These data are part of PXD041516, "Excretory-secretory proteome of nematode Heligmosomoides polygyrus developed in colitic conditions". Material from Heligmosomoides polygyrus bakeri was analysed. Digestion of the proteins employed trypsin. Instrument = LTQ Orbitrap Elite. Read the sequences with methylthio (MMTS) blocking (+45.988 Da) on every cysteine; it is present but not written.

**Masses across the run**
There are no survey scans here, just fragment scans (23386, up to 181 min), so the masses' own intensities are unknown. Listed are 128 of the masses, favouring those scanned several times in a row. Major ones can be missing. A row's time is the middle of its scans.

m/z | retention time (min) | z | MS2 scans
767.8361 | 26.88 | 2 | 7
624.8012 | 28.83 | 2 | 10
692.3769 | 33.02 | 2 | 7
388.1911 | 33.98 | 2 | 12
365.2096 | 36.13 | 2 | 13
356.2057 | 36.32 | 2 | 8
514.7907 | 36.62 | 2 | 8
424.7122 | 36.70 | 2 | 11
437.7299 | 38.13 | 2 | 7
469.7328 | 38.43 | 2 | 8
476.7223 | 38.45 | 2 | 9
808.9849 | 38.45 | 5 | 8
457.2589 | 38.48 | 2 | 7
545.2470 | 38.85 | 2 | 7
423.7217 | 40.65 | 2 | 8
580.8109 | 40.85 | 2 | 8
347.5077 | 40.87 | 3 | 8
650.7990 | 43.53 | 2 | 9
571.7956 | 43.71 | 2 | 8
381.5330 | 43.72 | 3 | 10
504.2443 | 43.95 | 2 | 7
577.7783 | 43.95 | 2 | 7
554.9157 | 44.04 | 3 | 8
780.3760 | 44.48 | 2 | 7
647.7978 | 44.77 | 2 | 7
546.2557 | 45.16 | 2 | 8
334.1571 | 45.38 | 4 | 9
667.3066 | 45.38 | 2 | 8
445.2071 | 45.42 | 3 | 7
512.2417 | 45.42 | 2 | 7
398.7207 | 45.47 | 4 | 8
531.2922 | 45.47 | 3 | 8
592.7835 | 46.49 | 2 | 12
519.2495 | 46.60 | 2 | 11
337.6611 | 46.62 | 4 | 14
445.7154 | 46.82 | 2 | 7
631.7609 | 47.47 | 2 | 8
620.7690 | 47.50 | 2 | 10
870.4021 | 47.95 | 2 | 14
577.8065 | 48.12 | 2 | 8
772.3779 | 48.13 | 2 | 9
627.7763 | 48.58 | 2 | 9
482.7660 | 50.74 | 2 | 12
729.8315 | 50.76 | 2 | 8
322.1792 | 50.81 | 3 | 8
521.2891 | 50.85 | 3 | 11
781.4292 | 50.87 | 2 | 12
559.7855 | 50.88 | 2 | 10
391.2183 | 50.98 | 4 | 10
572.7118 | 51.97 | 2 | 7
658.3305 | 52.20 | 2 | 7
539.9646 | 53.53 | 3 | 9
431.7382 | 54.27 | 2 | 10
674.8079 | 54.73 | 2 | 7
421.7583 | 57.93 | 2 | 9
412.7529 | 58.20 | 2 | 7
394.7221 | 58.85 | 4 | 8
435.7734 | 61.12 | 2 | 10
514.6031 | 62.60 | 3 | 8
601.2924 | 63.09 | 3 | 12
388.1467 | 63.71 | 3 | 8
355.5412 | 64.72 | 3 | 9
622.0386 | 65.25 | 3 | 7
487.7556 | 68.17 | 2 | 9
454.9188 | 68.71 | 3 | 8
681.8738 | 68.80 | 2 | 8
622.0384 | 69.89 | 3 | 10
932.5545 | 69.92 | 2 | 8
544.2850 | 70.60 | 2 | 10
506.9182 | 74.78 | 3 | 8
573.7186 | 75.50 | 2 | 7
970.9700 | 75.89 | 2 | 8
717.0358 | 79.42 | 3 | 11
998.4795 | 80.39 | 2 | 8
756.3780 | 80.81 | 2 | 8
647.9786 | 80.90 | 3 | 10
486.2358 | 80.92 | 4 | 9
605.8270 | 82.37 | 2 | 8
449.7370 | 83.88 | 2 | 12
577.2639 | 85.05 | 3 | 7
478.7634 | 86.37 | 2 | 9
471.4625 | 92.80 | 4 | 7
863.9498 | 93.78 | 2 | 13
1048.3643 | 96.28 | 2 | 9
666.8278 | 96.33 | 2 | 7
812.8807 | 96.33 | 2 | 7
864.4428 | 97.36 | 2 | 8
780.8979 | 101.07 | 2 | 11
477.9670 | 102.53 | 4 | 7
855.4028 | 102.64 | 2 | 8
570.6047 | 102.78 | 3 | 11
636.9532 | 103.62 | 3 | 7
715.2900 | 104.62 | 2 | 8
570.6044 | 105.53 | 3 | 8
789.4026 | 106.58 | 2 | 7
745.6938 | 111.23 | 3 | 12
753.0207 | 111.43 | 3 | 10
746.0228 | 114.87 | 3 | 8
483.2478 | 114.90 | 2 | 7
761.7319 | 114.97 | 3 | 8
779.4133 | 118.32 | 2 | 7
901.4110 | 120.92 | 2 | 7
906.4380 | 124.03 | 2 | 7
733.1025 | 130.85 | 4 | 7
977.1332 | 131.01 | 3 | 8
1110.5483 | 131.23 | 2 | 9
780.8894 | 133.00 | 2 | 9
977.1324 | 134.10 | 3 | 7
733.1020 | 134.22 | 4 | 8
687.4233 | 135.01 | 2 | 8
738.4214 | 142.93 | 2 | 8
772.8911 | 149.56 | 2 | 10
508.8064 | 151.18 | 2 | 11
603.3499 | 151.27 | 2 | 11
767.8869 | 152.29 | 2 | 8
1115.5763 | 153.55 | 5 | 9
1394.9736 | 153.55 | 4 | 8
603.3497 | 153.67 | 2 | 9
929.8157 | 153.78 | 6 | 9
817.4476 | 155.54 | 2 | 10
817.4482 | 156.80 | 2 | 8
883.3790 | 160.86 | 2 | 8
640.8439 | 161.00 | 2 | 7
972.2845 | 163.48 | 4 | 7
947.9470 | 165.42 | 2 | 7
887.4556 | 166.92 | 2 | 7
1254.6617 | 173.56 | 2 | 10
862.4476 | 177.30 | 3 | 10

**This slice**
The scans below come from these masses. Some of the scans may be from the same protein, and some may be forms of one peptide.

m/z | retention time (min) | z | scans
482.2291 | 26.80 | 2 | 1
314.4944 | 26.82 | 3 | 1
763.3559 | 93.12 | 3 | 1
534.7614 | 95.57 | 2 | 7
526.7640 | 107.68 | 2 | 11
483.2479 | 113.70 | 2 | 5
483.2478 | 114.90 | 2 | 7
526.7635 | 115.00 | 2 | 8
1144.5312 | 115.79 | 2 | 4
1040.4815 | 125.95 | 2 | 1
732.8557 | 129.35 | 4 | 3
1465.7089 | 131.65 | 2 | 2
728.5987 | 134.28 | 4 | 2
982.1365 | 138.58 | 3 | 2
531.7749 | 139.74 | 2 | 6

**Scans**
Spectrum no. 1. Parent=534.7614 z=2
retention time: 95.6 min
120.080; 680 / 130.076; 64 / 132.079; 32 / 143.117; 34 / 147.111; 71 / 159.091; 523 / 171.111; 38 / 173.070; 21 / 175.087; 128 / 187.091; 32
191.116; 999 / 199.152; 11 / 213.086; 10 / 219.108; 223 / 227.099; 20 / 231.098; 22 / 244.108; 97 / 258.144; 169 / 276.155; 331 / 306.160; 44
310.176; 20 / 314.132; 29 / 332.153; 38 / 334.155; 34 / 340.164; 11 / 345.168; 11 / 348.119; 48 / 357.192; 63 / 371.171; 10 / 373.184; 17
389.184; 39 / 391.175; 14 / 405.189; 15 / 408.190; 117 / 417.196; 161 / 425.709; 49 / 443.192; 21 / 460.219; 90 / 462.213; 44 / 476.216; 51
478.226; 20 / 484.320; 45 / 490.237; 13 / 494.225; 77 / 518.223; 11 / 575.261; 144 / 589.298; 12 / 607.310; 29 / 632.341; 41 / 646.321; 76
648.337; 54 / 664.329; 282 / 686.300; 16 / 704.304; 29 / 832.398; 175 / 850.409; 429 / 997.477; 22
Proposed peptide: AFWGIW[Dioxidation]EK
Certainty: 90%
Annotated peaks: {"imm F": 120.080, "GI-28 internal": 143.117, "y1": 147.111, "imm W": 159.091, "GI internal": 171.111, "a2": 191.116, "WG internal": 244.108, "y2-18": 258.144, "y2": 276.155, "FW-28 internal": 306.160, "FW internal": 334.155, "W[Dioxidation]E internal": 348.119, "WGI internal": 357.192, "GIW[Dioxidation] internal": 389.184, "FWG internal": 391.175, "b3": 405.189, "y6-17(2+)": 417.196, "y6(2+)": 425.709, "b4": 462.213, "y3-18": 476.216, "y7-18(2+)": 490.237, "y3": 494.225, "GIW[Dioxidation]E internal": 518.223, "WGIW[Dioxidation] internal": 575.261, "y4-18": 589.298, "y4": 607.310, "y5-18": 646.321, "y5": 664.329, "y6-18": 832.398, "y6": 850.409, "y7": 997.477}

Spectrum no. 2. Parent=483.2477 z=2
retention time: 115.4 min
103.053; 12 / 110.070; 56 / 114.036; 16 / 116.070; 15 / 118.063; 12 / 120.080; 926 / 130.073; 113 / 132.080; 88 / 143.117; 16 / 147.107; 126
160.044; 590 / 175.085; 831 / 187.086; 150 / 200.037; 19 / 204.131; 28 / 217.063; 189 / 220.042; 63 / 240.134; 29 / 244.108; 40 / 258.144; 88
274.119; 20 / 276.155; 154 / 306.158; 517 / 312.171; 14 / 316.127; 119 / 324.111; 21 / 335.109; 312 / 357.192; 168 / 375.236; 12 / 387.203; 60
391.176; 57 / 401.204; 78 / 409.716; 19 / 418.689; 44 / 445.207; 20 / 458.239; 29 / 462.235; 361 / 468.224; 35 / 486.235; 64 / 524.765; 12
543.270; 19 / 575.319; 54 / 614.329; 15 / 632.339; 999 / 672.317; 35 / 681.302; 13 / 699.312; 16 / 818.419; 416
Proposed peptide: FWGIWEK
Certainty: 99%
Annotated peaks: {"imm F": 120.080, "WG internal": 244.108, "y2-18": 258.144, "y2": 276.155, "a2": 306.158, "WE internal": 316.127, "WGI internal": 357.192, "b3": 391.176, "y6-17(2+)": 401.204, "y6(2+)": 409.716, "y3-17": 445.207, "y3": 462.235, "GIWE internal": 486.235, "WGIW internal": 543.270, "y4": 575.319, "y5-18": 614.329, "y5": 632.339, "y6": 818.419}

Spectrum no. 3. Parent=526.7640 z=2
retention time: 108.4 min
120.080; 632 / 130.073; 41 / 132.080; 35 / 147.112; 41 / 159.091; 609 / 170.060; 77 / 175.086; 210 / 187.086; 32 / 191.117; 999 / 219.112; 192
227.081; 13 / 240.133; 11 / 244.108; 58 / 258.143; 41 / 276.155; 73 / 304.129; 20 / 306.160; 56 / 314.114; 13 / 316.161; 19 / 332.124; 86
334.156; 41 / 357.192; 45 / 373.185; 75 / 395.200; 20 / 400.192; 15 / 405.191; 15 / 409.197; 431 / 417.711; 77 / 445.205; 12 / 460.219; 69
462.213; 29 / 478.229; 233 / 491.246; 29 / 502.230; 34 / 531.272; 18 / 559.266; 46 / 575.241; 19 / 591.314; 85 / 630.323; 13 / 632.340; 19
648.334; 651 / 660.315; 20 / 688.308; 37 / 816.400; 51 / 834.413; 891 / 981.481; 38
Relative to scan 1, this peptide measures about 15.99 Da lighter. The peaks in common include scan 1's b3, b4, y1 and y2. Shifted by that mass, divided by the ion's charge: scan 1's y3 to 478.229, y4 to 591.314, y5 to 648.334, y6 to 834.413, y6(2+) to 417.711.
Proposed peptide: AFWGIW[Oxidation]EK
Certainty: 90%
Annotated peaks: {"imm F": 120.080, "y1": 147.112, "imm W": 159.091, "a2": 191.117, "b2": 219.112, "WG internal": 244.108, "y2-18": 258.143, "y2": 276.155, "W[Oxidation]E-28 internal": 304.129, "FW-28 internal": 306.160, "W[Oxidation]E-18 internal": 314.114, "y5-17(2+)": 316.161, "W[Oxidation]E internal": 332.124, "FW internal": 334.156, "WGI internal": 357.192, "GIW[Oxidation] internal": 373.185, "b3": 405.191, "y6-17(2+)": 409.197, "y6(2+)": 417.711, "IW[Oxidation]E internal": 445.205, "y3-18": 460.219, "b4": 462.213, "y3": 478.229, "y7(2+)": 491.246, "GIW[Oxidation]E internal": 502.230, "WGIW[Oxidation] internal": 559.266, "y4": 591.314, "y5-18": 630.323, "y5": 648.334, "y6-18": 816.400, "y6": 834.413, "y7": 981.481}

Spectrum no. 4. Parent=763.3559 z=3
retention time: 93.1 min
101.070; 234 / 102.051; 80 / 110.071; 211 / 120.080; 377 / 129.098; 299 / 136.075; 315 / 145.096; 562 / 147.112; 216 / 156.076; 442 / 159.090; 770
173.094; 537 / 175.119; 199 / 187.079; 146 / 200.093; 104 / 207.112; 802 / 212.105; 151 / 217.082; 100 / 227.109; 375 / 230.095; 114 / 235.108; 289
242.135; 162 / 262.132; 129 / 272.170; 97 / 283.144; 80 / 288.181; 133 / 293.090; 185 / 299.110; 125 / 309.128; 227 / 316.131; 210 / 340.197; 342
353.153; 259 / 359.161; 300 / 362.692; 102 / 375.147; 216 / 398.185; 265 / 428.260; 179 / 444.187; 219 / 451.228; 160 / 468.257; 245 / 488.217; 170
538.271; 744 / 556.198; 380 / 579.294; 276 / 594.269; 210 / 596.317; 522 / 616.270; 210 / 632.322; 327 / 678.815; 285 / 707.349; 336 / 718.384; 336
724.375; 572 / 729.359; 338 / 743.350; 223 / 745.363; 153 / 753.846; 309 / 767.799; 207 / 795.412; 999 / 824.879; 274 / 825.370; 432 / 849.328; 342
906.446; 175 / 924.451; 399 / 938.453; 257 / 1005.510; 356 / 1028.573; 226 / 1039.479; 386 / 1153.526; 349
Proposed peptide: TAWEQLGTTFNDEAQQQLAH
Certainty: 99%
Annotated peaks: {"imm Q": 101.070, "imm H": 110.071, "imm F": 120.080, "a2": 145.096, "y1": 156.076, "imm W": 159.090, "b2": 173.094, "WE internal": 316.131, "y3": 340.197, "y6(2+)": 362.692, "WEQ internal": 444.187, "y4-17": 451.228, "y4": 468.257, "b4": 488.217, "y5-17": 579.294, "y5": 596.317, "b5": 616.270, "y6-17": 707.349, "y6": 724.375, "b6": 729.359, "y7": 795.412, "y8-18": 906.446, "y8": 924.451, "y9": 1039.479, "y10": 1153.526}

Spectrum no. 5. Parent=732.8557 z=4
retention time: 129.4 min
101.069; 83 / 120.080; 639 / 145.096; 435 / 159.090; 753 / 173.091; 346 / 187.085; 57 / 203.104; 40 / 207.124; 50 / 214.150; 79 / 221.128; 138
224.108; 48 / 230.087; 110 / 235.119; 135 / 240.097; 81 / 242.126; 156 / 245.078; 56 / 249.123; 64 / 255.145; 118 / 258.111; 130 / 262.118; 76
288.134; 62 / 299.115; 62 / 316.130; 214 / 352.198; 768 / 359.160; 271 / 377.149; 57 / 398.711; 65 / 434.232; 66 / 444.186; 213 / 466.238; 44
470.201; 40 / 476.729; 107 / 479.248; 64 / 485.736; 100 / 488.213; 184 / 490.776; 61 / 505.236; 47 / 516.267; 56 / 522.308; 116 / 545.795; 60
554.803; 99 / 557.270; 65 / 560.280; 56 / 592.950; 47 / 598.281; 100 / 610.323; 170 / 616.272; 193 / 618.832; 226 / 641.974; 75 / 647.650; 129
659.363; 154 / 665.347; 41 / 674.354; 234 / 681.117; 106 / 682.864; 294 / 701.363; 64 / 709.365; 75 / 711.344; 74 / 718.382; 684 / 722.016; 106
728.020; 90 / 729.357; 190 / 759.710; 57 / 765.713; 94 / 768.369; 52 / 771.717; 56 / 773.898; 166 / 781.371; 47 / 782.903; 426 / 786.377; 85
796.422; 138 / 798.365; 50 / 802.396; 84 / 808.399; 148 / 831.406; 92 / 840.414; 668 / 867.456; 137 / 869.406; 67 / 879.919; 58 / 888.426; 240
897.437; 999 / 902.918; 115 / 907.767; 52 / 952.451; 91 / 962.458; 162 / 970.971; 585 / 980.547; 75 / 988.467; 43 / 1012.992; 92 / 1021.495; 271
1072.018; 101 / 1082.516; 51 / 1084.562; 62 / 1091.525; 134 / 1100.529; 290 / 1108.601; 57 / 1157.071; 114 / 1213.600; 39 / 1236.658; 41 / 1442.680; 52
Compared with scan 4, the neutral mass is about 640.35 Da heavier. Recurring here: that scan's b2, b4, b5 and b6. Moved by the same mass, divided by the ion's charge: that scan's y1 to 796.422 (y7 here), y3 to 980.547 (y9 here), y4 to 1108.601 (y10 here), y5 to 1236.658 (y11 here), y6(2+) to 682.864 (y12(2+) here).
Proposed peptide: TAWEQLGTTFNDEAQQQLAHHGLPHV
Certainty: 99%
Annotated peaks: {"imm Q": 101.069, "imm F": 120.080, "a2": 145.096, "imm W": 159.090, "b2": 173.091, "TT internal": 203.104, "PH-28 internal": 207.124, "TF-28 internal": 221.128, "PH internal": 235.119, "EQ-18 internal": 240.097, "DE internal": 245.078, "TF internal": 249.123, "y2": 255.145, "EQ internal": 258.111, "FN internal": 262.118, "WE-28 internal": 288.134, "WE internal": 316.130, "y3": 352.198, "y7(2+)": 398.711, "y8(2+)": 434.232, "WEQ internal": 444.186, "b4-18": 470.201, "b4": 488.213, "y9(2+)": 490.776, "y5": 522.308, "y10(2+)": 554.803, "WEQL internal": 557.270, "y11-17(2+)": 610.323, "b5": 616.272, "y11(2+)": 618.832, "y17(3+)": 647.650, "y6": 659.363, "y12-17(2+)": 674.354, "y12(2+)": 682.864, "a6": 701.363, "b6-18": 711.344, "y13(2+)": 718.382, "b6": 729.357, "b7-18": 768.369, "y21(3+)": 771.717, "y14-18(2+)": 773.898, "y14(2+)": 782.903, "b7": 786.377, "y7": 796.422, "y15-18(2+)": 831.406, "y15(2+)": 840.414, "y8": 867.456, "b8-18": 869.406, "y16-18(2+)": 888.426, "y16(2+)": 897.437, "y17-17(2+)": 962.458, "y17(2+)": 970.971, "y9": 980.547, "b9": 988.467, "y18(2+)": 1021.495, "y19(2+)": 1072.018, "y20-18(2+)": 1091.525, "y20(2+)": 1100.529, "y10": 1108.601, "y21(2+)": 1157.071, "y11": 1236.658}

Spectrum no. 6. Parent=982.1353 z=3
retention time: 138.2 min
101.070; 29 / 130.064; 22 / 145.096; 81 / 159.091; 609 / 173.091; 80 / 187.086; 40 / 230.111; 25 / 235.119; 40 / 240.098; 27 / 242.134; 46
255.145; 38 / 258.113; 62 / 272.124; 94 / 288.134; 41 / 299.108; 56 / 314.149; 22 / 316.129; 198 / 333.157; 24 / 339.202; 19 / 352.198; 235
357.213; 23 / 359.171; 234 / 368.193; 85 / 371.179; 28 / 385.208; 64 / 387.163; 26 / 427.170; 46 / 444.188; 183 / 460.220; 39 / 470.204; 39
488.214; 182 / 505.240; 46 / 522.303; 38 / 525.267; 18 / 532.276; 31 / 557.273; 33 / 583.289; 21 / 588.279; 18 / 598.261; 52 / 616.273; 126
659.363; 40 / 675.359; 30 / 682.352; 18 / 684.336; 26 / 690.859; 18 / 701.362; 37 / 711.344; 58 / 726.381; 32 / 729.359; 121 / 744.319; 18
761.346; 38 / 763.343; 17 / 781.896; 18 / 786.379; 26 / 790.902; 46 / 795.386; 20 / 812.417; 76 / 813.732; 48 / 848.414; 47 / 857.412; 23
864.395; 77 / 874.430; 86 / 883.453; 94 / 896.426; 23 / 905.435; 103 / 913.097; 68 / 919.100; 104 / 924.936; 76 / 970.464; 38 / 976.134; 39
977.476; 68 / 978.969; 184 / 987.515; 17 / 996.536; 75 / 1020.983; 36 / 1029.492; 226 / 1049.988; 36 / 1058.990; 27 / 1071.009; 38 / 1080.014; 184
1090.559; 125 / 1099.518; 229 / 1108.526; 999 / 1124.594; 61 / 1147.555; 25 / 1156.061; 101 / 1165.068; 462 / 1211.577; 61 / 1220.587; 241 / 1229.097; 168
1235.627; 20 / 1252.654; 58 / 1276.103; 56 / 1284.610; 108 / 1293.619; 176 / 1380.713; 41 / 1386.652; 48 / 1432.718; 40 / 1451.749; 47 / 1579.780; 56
Proposed peptide: TAWEQLGTTFNDEAQQQLAH[Oxidation]HGLPHV
Certainty: 35%
Not ruled out: TAWEQLGTTFNDEAQQQLAHH[Oxidation]GLPHV 35%; none of these 30%
Positional isomers that this scan does not fully resolve.
Annotated peaks for the first candidate: {"imm Q": 101.070, "a2": 145.096, "imm W": 159.091, "b2": 173.091, "PH internal": 235.119, "y2": 255.145, "WE-28 internal": 288.134, "WE internal": 316.129, "y3": 352.198, "b3": 359.171, "AWE internal": 387.163, "WEQ internal": 444.188, "a4": 460.220, "b4-18": 470.204, "b4": 488.214, "y5": 522.303, "WEQL internal": 557.273, "a5": 588.279, "b5-18": 598.261, "b5": 616.273, "y6": 659.363, "y12-17(2+)": 682.352, "y12(2+)": 690.859, "a6": 701.362, "b6-18": 711.344, "y13(2+)": 726.381, "b6": 729.359, "y14-18(2+)": 781.896, "b7": 786.379, "y14(2+)": 790.902, "y7": 812.417, "y15(2+)": 848.414, "y8": 883.453, "y16-18(2+)": 896.426, "y16(2+)": 905.435, "b9-18": 970.464, "parent-18(3+)": 976.134, "y17(2+)": 978.969, "y9": 996.536, "y18-17(2+)": 1020.983, "y18(2+)": 1029.492, "y19-18(2+)": 1071.009, "y19(2+)": 1080.014, "y20-18(2+)": 1099.518, "y20(2+)": 1108.526, "y10": 1124.594, "y21-18(2+)": 1156.061, "y21(2+)": 1165.068, "y22-17(2+)": 1220.587, "y22(2+)": 1229.097, "y11-17": 1235.627, "y11": 1252.654, "y23-18(2+)": 1284.610, "y23(2+)": 1293.619, "y12": 1380.713, "y24(2+)": 1386.652, "y13": 1451.749}

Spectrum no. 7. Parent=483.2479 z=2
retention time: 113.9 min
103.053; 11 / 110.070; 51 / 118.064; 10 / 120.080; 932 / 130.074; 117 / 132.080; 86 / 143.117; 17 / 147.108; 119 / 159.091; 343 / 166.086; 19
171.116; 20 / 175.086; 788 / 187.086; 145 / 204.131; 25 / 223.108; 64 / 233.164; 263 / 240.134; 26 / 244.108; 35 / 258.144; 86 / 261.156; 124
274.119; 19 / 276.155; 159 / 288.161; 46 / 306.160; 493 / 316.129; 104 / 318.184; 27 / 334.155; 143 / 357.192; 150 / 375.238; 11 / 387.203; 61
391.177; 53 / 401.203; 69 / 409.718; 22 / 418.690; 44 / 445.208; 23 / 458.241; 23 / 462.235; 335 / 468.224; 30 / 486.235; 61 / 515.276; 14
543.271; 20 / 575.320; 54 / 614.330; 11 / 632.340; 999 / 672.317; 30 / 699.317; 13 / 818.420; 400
Same precursor as scan 2, but 2 min earlier. Recurring here: scan 2's b3, y2, y3, y4, y5, y6 and y6(2+).
Proposed peptide: FWGIWEK
Certainty: 98%
Annotated peaks: {"imm F": 120.080, "imm W": 159.091, "WG internal": 244.108, "y2-18": 258.144, "y2": 276.155, "y4(2+)": 288.161, "a2": 306.160, "WE internal": 316.129, "b2": 334.155, "WGI internal": 357.192, "b3": 391.177, "y6-17(2+)": 401.203, "y6(2+)": 409.718, "y3-17": 445.208, "y3": 462.235, "GIWE internal": 486.235, "WGIW internal": 543.271, "y4": 575.320, "y5-18": 614.330, "y5": 632.340, "y6": 818.420}

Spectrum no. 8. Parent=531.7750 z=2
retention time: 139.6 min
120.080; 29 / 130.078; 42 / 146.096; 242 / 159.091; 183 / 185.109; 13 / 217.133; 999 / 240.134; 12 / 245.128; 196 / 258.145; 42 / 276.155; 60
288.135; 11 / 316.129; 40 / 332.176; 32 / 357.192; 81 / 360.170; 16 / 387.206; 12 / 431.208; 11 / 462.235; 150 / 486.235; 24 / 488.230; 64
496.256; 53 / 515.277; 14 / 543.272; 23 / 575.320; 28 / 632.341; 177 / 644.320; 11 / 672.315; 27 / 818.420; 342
Relative to scan 7, the neutral mass is about 97.05 Da heavier. Shared peaks include scan 7's y2, y3, y4, y5 and y6. Moved by the same mass: that scan's b2 to 431.208 (b3 here), b3 to 488.230 (b4 here).
Proposed peptide: [Delta:H(2)C(2)]-AFWGIWEK
Certainty: 80%
Not ruled out: none of these 20%
Annotated peaks: {"imm F": 120.080, "imm W": 159.091, "a2": 217.133, "b2": 245.128, "y2-18": 258.145, "y2": 276.155, "WE-28 internal": 288.135, "WE internal": 316.129, "WGI internal": 357.192, "b3": 431.208, "y3": 462.235, "GIWE internal": 486.235, "b4": 488.230, "WGIW internal": 543.272, "y4": 575.320, "y5": 632.341, "y6": 818.420}

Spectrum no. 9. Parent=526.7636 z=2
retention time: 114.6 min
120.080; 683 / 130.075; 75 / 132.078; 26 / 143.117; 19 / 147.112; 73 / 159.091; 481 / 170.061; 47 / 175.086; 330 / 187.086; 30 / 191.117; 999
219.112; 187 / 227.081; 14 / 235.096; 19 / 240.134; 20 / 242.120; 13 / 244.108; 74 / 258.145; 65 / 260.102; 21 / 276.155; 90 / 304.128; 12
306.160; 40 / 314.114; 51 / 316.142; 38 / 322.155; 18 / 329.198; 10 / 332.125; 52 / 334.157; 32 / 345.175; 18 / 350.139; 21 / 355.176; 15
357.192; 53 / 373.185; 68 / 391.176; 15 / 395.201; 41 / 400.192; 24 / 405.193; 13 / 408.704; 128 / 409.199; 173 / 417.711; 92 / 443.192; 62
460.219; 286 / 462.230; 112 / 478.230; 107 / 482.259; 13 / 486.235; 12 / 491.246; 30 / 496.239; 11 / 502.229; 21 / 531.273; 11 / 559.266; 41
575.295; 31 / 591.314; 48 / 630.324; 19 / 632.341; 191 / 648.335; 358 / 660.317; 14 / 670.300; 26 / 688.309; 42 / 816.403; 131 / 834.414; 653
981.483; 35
The same precursor as scan 3, but 6 min later. Shared peaks include scan 3's y2, y3, y4, y5, y6, y6(2+), y7 and y7(2+).
Proposed peptide: AFWGIW[Oxidation]EK
Certainty: 90%
Annotated peaks: {"imm F": 120.080, "y1": 147.112, "imm W": 159.091, "a2": 191.117, "b2": 219.112, "WG internal": 244.108, "y2-18": 258.145, "y2": 276.155, "W[Oxidation]E-28 internal": 304.128, "FW-28 internal": 306.160, "W[Oxidation]E-18 internal": 314.114, "W[Oxidation]E internal": 332.125, "FW internal": 334.157, "WGI internal": 357.192, "GIW[Oxidation] internal": 373.185, "FWG internal": 391.176, "b3": 405.193, "y6-18(2+)": 408.704, "y6-17(2+)": 409.199, "y6(2+)": 417.711, "y3-18": 460.219, "y3": 478.230, "y7(2+)": 491.246, "GIW[Oxidation]E internal": 502.229, "WGIW[Oxidation] internal": 559.266, "b5": 575.295, "y4": 591.314, "y5-18": 630.324, "y5": 648.335, "y6-18": 816.403, "y6": 834.414, "y7": 981.483}

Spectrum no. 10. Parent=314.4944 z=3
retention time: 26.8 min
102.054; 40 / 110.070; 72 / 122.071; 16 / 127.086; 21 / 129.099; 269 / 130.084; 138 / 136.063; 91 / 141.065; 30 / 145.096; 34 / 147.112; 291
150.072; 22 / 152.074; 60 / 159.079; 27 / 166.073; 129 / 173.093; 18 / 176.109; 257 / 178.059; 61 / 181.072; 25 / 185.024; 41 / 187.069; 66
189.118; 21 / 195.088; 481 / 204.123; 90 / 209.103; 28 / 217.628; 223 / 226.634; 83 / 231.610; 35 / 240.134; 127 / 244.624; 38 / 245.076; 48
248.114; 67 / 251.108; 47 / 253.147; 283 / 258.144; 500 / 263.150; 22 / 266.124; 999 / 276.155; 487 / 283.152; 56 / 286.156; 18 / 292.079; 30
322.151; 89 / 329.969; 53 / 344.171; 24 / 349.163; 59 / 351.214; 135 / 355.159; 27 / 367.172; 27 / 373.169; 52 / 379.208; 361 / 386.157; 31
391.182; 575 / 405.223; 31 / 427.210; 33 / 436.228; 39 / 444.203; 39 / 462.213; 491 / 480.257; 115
Proposed peptide: GHALTADEK
Certainty: 99%
Annotated peaks: {"imm E": 102.054, "imm H": 110.070, "y1-17": 130.084, "TA-28 internal": 145.096, "y1": 147.112, "TA internal": 173.093, "b2": 195.088, "HA internal": 209.103, "y4(2+)": 231.610, "DE internal": 245.076, "b3-18": 248.114, "y2-18": 258.144, "b3": 266.124, "y2": 276.155, "a4": 351.214, "y3-18": 373.169, "b4": 379.208, "y3": 391.182, "y4-18": 444.203, "y4": 462.213, "b5": 480.257}

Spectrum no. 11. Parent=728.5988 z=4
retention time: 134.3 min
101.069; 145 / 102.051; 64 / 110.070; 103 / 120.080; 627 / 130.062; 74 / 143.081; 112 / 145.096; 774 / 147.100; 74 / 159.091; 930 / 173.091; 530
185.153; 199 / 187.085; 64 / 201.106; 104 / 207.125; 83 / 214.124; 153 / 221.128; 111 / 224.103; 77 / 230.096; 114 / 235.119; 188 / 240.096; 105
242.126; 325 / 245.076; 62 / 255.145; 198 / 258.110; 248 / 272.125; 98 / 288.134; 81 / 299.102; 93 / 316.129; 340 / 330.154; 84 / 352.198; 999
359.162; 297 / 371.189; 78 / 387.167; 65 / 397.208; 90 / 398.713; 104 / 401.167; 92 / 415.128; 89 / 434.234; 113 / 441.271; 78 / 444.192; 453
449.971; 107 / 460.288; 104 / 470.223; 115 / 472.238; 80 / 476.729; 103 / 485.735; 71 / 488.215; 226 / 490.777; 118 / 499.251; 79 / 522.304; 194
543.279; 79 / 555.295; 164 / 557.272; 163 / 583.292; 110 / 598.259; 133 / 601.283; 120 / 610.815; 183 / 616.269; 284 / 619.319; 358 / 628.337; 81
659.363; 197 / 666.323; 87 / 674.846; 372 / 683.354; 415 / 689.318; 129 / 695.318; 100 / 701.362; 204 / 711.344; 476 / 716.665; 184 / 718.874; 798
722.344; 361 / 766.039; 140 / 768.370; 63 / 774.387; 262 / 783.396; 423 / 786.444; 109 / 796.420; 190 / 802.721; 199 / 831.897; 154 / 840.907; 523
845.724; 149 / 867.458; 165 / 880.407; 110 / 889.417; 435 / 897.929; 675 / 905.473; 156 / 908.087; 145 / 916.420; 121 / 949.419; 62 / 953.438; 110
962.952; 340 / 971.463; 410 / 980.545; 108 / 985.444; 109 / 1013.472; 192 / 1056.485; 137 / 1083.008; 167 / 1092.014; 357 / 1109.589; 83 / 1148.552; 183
Proposed peptide: TAWEQLGTTFNDEAQ[Ammonia-loss]QQLAHHGLPHV
Certainty: 25%
Not ruled out: TAWEQLGTTFNDEAQQ[Ammonia-loss]QLAHHGLPHV 25%; TAWEQLGTTFNDEAQQQ[Ammonia-loss]LAHHGLPHV 25%; none of these 25%
Positional isomers that this scan does not fully resolve.
Annotated peaks for the first candidate: {"imm Q": 101.069, "imm H": 110.070, "imm F": 120.080, "a2": 145.096, "imm W": 159.091, "b2": 173.091, "PH-28 internal": 207.125, "PH internal": 235.119, "Q[Ammonia-loss]Q internal": 240.096, "DE internal": 245.076, "y2": 255.145, "EQ internal": 258.110, "WE-28 internal": 288.134, "WE internal": 316.129, "y3": 352.198, "AWE internal": 387.167, "y7(2+)": 398.713, "y8(2+)": 434.234, "b4": 488.215, "y9(2+)": 490.777, "y5": 522.304, "WEQL internal": 557.272, "b5-18": 598.259, "b5": 616.269, "y6": 659.363, "y13-17(2+)": 701.362, "b6-18": 711.344, "y21(3+)": 766.039, "b7-18": 768.370, "y14(2+)": 774.387, "y7": 796.420, "y15(2+)": 831.897, "y8": 867.458, "y16-17(2+)": 880.407, "y17-18(2+)": 953.438, "y9": 980.545, "y20-18(2+)": 1083.008, "y20(2+)": 1092.014, "y21(2+)": 1148.552}

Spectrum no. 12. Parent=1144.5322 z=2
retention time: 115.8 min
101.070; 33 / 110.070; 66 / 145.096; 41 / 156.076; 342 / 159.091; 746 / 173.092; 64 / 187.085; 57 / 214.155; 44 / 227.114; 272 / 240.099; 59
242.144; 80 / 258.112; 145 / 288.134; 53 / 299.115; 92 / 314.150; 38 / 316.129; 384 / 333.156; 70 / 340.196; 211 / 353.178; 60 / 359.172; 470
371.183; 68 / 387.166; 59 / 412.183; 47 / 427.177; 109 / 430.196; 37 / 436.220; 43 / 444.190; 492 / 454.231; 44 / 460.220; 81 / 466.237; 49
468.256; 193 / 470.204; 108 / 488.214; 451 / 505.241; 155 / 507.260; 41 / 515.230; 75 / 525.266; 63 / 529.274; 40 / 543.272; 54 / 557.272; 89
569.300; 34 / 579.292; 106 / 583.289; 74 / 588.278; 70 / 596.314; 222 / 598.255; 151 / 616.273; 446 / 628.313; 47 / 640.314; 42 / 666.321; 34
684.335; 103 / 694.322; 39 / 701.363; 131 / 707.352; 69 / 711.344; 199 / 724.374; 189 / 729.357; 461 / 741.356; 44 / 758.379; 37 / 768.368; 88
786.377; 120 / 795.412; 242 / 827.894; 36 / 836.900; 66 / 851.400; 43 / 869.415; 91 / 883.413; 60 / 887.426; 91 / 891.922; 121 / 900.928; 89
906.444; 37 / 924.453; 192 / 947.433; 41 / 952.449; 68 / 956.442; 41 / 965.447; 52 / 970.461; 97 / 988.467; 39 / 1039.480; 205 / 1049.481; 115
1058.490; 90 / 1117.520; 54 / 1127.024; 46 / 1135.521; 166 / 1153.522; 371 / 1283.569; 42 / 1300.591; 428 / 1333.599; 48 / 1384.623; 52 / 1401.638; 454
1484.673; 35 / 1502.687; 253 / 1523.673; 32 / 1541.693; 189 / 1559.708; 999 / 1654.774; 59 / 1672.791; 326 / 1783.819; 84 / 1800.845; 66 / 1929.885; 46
Same neutral mass as scan 4, at another charge, but 23 min later. Shared peaks include scan 4's y3, y4, y5, y6, y7, y8, y9 and y10.
Proposed peptide: TAWEQLGTTFNDEAQQQLAH
Certainty: 99%
Annotated peaks: {"imm Q": 101.070, "imm H": 110.070, "a2": 145.096, "y1": 156.076, "imm W": 159.091, "b2": 173.092, "y2": 227.114, "WE-28 internal": 288.134, "WE internal": 316.129, "y3": 340.196, "b3": 359.172, "AWE internal": 387.166, "WEQ internal": 444.190, "a4": 460.220, "y4": 468.256, "b4-18": 470.204, "b4": 488.214, "WEQL internal": 557.272, "y5-17": 579.292, "a5": 588.278, "y5": 596.314, "b5": 616.273, "a6": 701.363, "y6-17": 707.352, "b6-18": 711.344, "y6": 724.374, "b6": 729.357, "a7": 758.379, "b7-18": 768.368, "b7": 786.377, "y7": 795.412, "y15-18(2+)": 827.894, "y15(2+)": 836.900, "b8-18": 869.415, "b8": 887.426, "y16-18(2+)": 891.922, "y16(2+)": 900.928, "y8-18": 906.444, "y8": 924.453, "y17-18(2+)": 956.442, "y17(2+)": 965.447, "b9-18": 970.461, "b9": 988.467, "y9": 1039.480, "y18-18(2+)": 1049.481, "y18(2+)": 1058.490, "y10": 1153.522, "y11-17": 1283.569, "y11": 1300.591, "y12-17": 1384.623, "y12": 1401.638, "y13-18": 1484.673, "y13": 1502.687, "y14-18": 1541.693, "y14": 1559.708, "y15-18": 1654.774, "y15": 1672.791, "y16-17": 1783.819, "y16": 1800.845, "y17": 1929.885}

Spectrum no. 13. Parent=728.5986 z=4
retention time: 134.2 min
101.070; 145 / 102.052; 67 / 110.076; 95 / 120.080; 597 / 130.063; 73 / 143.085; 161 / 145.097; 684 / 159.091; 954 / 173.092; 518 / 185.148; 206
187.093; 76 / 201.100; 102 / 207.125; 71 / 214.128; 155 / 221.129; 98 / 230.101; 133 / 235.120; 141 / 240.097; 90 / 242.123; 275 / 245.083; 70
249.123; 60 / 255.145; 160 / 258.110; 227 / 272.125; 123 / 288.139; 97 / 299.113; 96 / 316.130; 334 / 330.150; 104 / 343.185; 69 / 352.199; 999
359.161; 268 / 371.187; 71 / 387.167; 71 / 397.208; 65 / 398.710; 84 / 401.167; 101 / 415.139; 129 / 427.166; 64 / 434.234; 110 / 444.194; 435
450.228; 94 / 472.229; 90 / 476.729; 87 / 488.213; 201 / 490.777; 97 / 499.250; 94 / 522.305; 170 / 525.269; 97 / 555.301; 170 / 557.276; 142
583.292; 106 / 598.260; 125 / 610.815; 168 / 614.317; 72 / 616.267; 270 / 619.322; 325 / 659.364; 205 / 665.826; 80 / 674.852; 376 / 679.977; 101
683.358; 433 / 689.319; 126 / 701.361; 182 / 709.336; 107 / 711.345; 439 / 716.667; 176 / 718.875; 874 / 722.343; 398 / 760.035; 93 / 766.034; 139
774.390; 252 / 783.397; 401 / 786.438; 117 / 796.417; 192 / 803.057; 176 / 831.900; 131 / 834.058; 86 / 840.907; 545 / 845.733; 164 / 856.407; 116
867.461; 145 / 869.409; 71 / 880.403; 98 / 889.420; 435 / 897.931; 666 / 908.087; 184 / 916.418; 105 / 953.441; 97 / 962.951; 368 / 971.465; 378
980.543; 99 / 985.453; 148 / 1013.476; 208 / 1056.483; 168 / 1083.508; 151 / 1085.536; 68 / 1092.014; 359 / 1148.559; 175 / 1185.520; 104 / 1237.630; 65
Proposed peptide: TAWEQLGTTFNDEAQ[Ammonia-loss]QQLAHHGLPHV
Certainty: 25%
Not ruled out: TAWEQLGTTFNDEAQQ[Ammonia-loss]QLAHHGLPHV 25%; TAWEQLGTTFNDEAQQQ[Ammonia-loss]LAHHGLPHV 25%; none of these 25%
Positional isomers that this scan does not fully resolve.
Annotated peaks for the first candidate: {"imm Q": 101.070, "imm F": 120.080, "a2": 145.097, "imm W": 159.091, "b2": 173.092, "y2": 255.145, "y3": 352.199, "AWE internal": 387.167, "y7(2+)": 398.710, "y8(2+)": 434.234, "b4": 488.213, "y9(2+)": 490.777, "y5": 522.305, "WEQL internal": 557.276, "b5-18": 598.260, "b5": 616.267, "y6": 659.364, "y12-17(2+)": 665.826, "y13-17(2+)": 701.361, "y19(3+)": 709.336, "b6-18": 711.345, "y21(3+)": 766.034, "y14(2+)": 774.390, "y7": 796.417, "y15(2+)": 831.900, "y8": 867.461, "b8-18": 869.409, "y16-17(2+)": 880.403, "y17-18(2+)": 953.441, "b9-17": 971.465, "y9": 980.543, "y20-17(2+)": 1083.508, "y20(2+)": 1092.014, "y21(2+)": 1148.559}

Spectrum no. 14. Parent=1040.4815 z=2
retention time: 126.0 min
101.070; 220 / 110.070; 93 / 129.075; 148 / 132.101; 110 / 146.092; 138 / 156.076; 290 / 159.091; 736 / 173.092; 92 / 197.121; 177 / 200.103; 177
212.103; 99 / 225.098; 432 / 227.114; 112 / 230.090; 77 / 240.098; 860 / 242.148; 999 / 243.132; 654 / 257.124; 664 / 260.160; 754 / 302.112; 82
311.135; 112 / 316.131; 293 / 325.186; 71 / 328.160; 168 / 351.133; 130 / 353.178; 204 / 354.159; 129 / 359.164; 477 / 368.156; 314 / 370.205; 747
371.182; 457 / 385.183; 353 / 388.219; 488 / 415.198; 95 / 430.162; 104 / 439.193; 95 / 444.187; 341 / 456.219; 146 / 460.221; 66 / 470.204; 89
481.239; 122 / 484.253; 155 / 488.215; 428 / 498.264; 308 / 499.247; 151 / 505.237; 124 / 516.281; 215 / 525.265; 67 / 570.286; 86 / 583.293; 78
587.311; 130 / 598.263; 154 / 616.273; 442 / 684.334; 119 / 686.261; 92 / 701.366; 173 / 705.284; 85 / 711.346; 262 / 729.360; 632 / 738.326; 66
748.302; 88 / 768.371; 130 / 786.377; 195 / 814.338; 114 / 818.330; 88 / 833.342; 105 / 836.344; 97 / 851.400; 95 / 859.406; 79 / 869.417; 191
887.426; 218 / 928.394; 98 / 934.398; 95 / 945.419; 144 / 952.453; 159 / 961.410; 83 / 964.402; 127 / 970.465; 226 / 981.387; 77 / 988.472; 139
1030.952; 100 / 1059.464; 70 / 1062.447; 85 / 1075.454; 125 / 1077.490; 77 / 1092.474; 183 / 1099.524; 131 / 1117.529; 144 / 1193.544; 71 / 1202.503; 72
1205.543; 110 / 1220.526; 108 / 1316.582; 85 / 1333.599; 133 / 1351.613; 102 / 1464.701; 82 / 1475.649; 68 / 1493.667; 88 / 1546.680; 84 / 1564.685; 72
Compared with scan 4, the neutral mass is about 208.10 Da lighter. Recurring here: that scan's b2, b4, b5 and b6. Moved by the same mass: scan 4's y3 to 132.101 (y1 here), y4 to 260.160 (y2 here), y5 to 388.219 (y3 here), y6 to 516.281 (y4 here), y7 to 587.311 (y5 here).
Proposed peptide: TAWEQLGTTFNDEAQQQL
Certainty: 99%
Annotated peaks: {"imm Q": 101.070, "y1": 132.101, "imm W": 159.091, "b2": 173.092, "AQ internal": 200.103, "y2-18": 242.148, "y2-17": 243.132, "QQ internal": 257.124, "y2": 260.160, "WE internal": 316.131, "AQQ internal": 328.160, "b3": 359.164, "QQQ internal": 385.183, "y3": 388.219, "WEQ internal": 444.187, "AQQQ internal": 456.219, "a4": 460.221, "b4-18": 470.204, "b4": 488.215, "y4-18": 498.264, "y4-17": 499.247, "y4": 516.281, "y5-17": 570.286, "y5": 587.311, "b5-18": 598.263, "b5": 616.273, "a6": 701.366, "b6-18": 711.346, "b6": 729.360, "b7-18": 768.371, "b7": 786.377, "b8-18": 869.417, "b8": 887.426, "y8-17": 928.394, "y8": 945.419, "b9-18": 970.465, "b9": 988.472, "y9-17": 1075.454, "b10-18": 1117.529, "y10": 1193.544, "y12-18": 1333.599, "y12": 1351.613, "y13": 1464.701, "b13-18": 1475.649, "b13": 1493.667, "b14-18": 1546.680, "b14": 1564.685}

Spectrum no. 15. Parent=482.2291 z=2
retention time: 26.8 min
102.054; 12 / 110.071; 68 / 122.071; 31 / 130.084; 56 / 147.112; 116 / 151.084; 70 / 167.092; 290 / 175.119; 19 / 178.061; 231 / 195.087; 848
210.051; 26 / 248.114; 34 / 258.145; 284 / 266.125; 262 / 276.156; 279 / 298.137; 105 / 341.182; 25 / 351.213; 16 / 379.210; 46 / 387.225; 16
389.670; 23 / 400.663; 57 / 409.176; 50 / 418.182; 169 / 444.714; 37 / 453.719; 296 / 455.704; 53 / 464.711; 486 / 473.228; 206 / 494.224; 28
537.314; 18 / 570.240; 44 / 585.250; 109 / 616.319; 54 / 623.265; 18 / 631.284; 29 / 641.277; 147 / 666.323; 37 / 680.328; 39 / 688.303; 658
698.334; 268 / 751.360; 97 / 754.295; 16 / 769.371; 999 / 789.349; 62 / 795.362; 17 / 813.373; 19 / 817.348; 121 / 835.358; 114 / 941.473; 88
Relative to scan 10, this peptide measures about 21.98 Da heavier. Shared peaks include that scan's b2, b3, b4, y1 and y2.
Proposed peptide: GHALTADEK, carrying a sodium ion in place of a proton (+21.982 Da) at an undetermined site
Certainty: 90%
Annotated peaks: {"imm E": 102.054, "imm H": 110.071, "y1-17": 130.084, "y1": 147.112, "a2": 167.092, "b2": 195.087, "b3-18": 248.114, "y2-18": 258.145, "b3": 266.125, "y2": 276.156, "a4": 351.213, "b4": 379.210, "b8(2+)": 409.176, "y8-18(2+)": 444.714, "y8(2+)": 453.719, "parent-18(2+)": 473.228, "y5": 585.250, "y6-18": 680.328, "b7": 688.303, "y6": 698.334, "y7-18": 751.360, "y7": 769.371, "a8": 789.349, "b8": 817.348}

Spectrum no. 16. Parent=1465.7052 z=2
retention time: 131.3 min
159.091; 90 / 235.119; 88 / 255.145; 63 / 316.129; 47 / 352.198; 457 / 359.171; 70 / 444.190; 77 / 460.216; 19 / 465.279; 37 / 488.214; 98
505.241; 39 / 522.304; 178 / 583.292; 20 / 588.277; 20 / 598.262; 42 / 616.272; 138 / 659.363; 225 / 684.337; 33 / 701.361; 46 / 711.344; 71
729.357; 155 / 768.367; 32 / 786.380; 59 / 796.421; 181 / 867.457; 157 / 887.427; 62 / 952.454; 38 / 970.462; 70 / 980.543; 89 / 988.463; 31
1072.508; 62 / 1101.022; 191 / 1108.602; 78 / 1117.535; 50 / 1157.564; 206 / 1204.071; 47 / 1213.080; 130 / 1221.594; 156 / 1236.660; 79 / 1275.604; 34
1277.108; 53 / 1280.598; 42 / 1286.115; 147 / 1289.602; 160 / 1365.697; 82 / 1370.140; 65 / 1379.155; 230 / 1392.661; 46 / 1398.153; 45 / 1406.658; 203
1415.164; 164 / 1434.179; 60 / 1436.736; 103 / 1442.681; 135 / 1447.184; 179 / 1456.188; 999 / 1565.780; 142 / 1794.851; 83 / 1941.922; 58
Proposed peptide: TAWEQLGTTFNDEAQ[Deamidated]QQLAHHGLPHV at M+1
Certainty: 85%
Not ruled out: none of these 15%
Annotated peaks: {"imm W": 159.091, "PH internal": 235.119, "y2": 255.145, "WE internal": 316.129, "y3": 352.198, "b3": 359.171, "WEQ internal": 444.190, "a4": 460.216, "y4": 465.279, "b4": 488.214, "y5": 522.304, "a5": 588.277, "b5-18": 598.262, "b5": 616.272, "y6": 659.363, "a6": 701.361, "b6-18": 711.344, "b6": 729.357, "b7-18": 768.367, "b7": 786.380, "y7": 796.421, "y8": 867.457, "b8": 887.427, "b9-18": 970.462, "y9": 980.543, "y19(2+)": 1072.508, "y20(2+)": 1101.022, "y10": 1108.602, "b10-18": 1117.535, "y21(2+)": 1157.564, "y22-17(2+)": 1213.080, "y22(2+)": 1221.594, "y11": 1236.660, "y23-18(2+)": 1277.108, "b23-18(2+)": 1280.598, "y23(2+)": 1286.115, "b23(2+)": 1289.602, "y12": 1365.697, "y24-18(2+)": 1370.140, "y24(2+)": 1379.155, "b25-17(2+)": 1398.153, "b25(2+)": 1406.658, "y13": 1436.736, "parent-18(2+)": 1456.188, "y14": 1565.780, "y16": 1794.851, "y17": 1941.922}

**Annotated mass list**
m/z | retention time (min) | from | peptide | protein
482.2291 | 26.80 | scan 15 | GHALTADEK + a sodium ion in place of a proton (+21.982 Da) (site open) | GLOBIN domain-containing protein (A0A183FNA3)
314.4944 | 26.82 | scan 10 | GHALTADEK | GLOBIN domain-containing protein (A0A183FNA3)
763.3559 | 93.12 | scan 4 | TAWEQLGTTFNDEAQQQLAH | GLOBIN domain-containing protein (A0A183FNA3)
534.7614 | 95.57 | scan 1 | AFWGIW[Dioxidation]EK | GLOBIN domain-containing protein (A0A183FNA3)
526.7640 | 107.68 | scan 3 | AFWGIW[Oxidation]EK | GLOBIN domain-containing protein (A0A183FNA3)
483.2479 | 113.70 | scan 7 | FWGIWEK | GLOBIN domain-containing protein (A0A183FNA3)
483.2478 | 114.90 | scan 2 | FWGIWEK | GLOBIN domain-containing protein (A0A183FNA3)
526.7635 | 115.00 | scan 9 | AFWGIW[Oxidation]EK | GLOBIN domain-containing protein (A0A183FNA3)
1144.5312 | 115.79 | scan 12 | TAWEQLGTTFNDEAQQQLAH | GLOBIN domain-containing protein (A0A183FNA3)
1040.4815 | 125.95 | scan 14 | TAWEQLGTTFNDEAQQQL | GLOBIN domain-containing protein (A0A183FNA3)
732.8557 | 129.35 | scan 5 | TAWEQLGTTFNDEAQQQLAHHGLPHV | GLOBIN domain-containing protein (A0A183FNA3)
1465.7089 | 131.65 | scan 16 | TAWEQLGTTFNDEAQ[Deamidated]QQLAHHGLPHV at M+1 | GLOBIN domain-containing protein (A0A183FNA3)
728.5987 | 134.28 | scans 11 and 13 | TAWEQLGTTFNDEAQ[Ammonia-loss]QQLAHHGLPHV (only a guess) | GLOBIN domain-containing protein (A0A183FNA3), if the peptide is right
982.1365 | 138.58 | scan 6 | TAWEQLGTTFNDEAQQQLAH[Oxidation]HGLPHV (only a guess) | GLOBIN domain-containing protein (A0A183FNA3), if the peptide is right
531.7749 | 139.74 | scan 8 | [Delta:H(2)C(2)]-AFWGIWEK (uncertain) | GLOBIN domain-containing protein (A0A183FNA3), if the peptide is right

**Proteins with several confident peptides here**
- Scans 1, 2, 3, 4, 5, 7, 9, 10, 12, 14, 15 and 16: 6 peptides of GLOBIN domain-containing protein (HPBE_LOCUS8958, A0A183FNA3). These scans cover residues 129-136 and 142-176 of its 176 residues. Scans 6, 8, 11 and 13 may belong here too.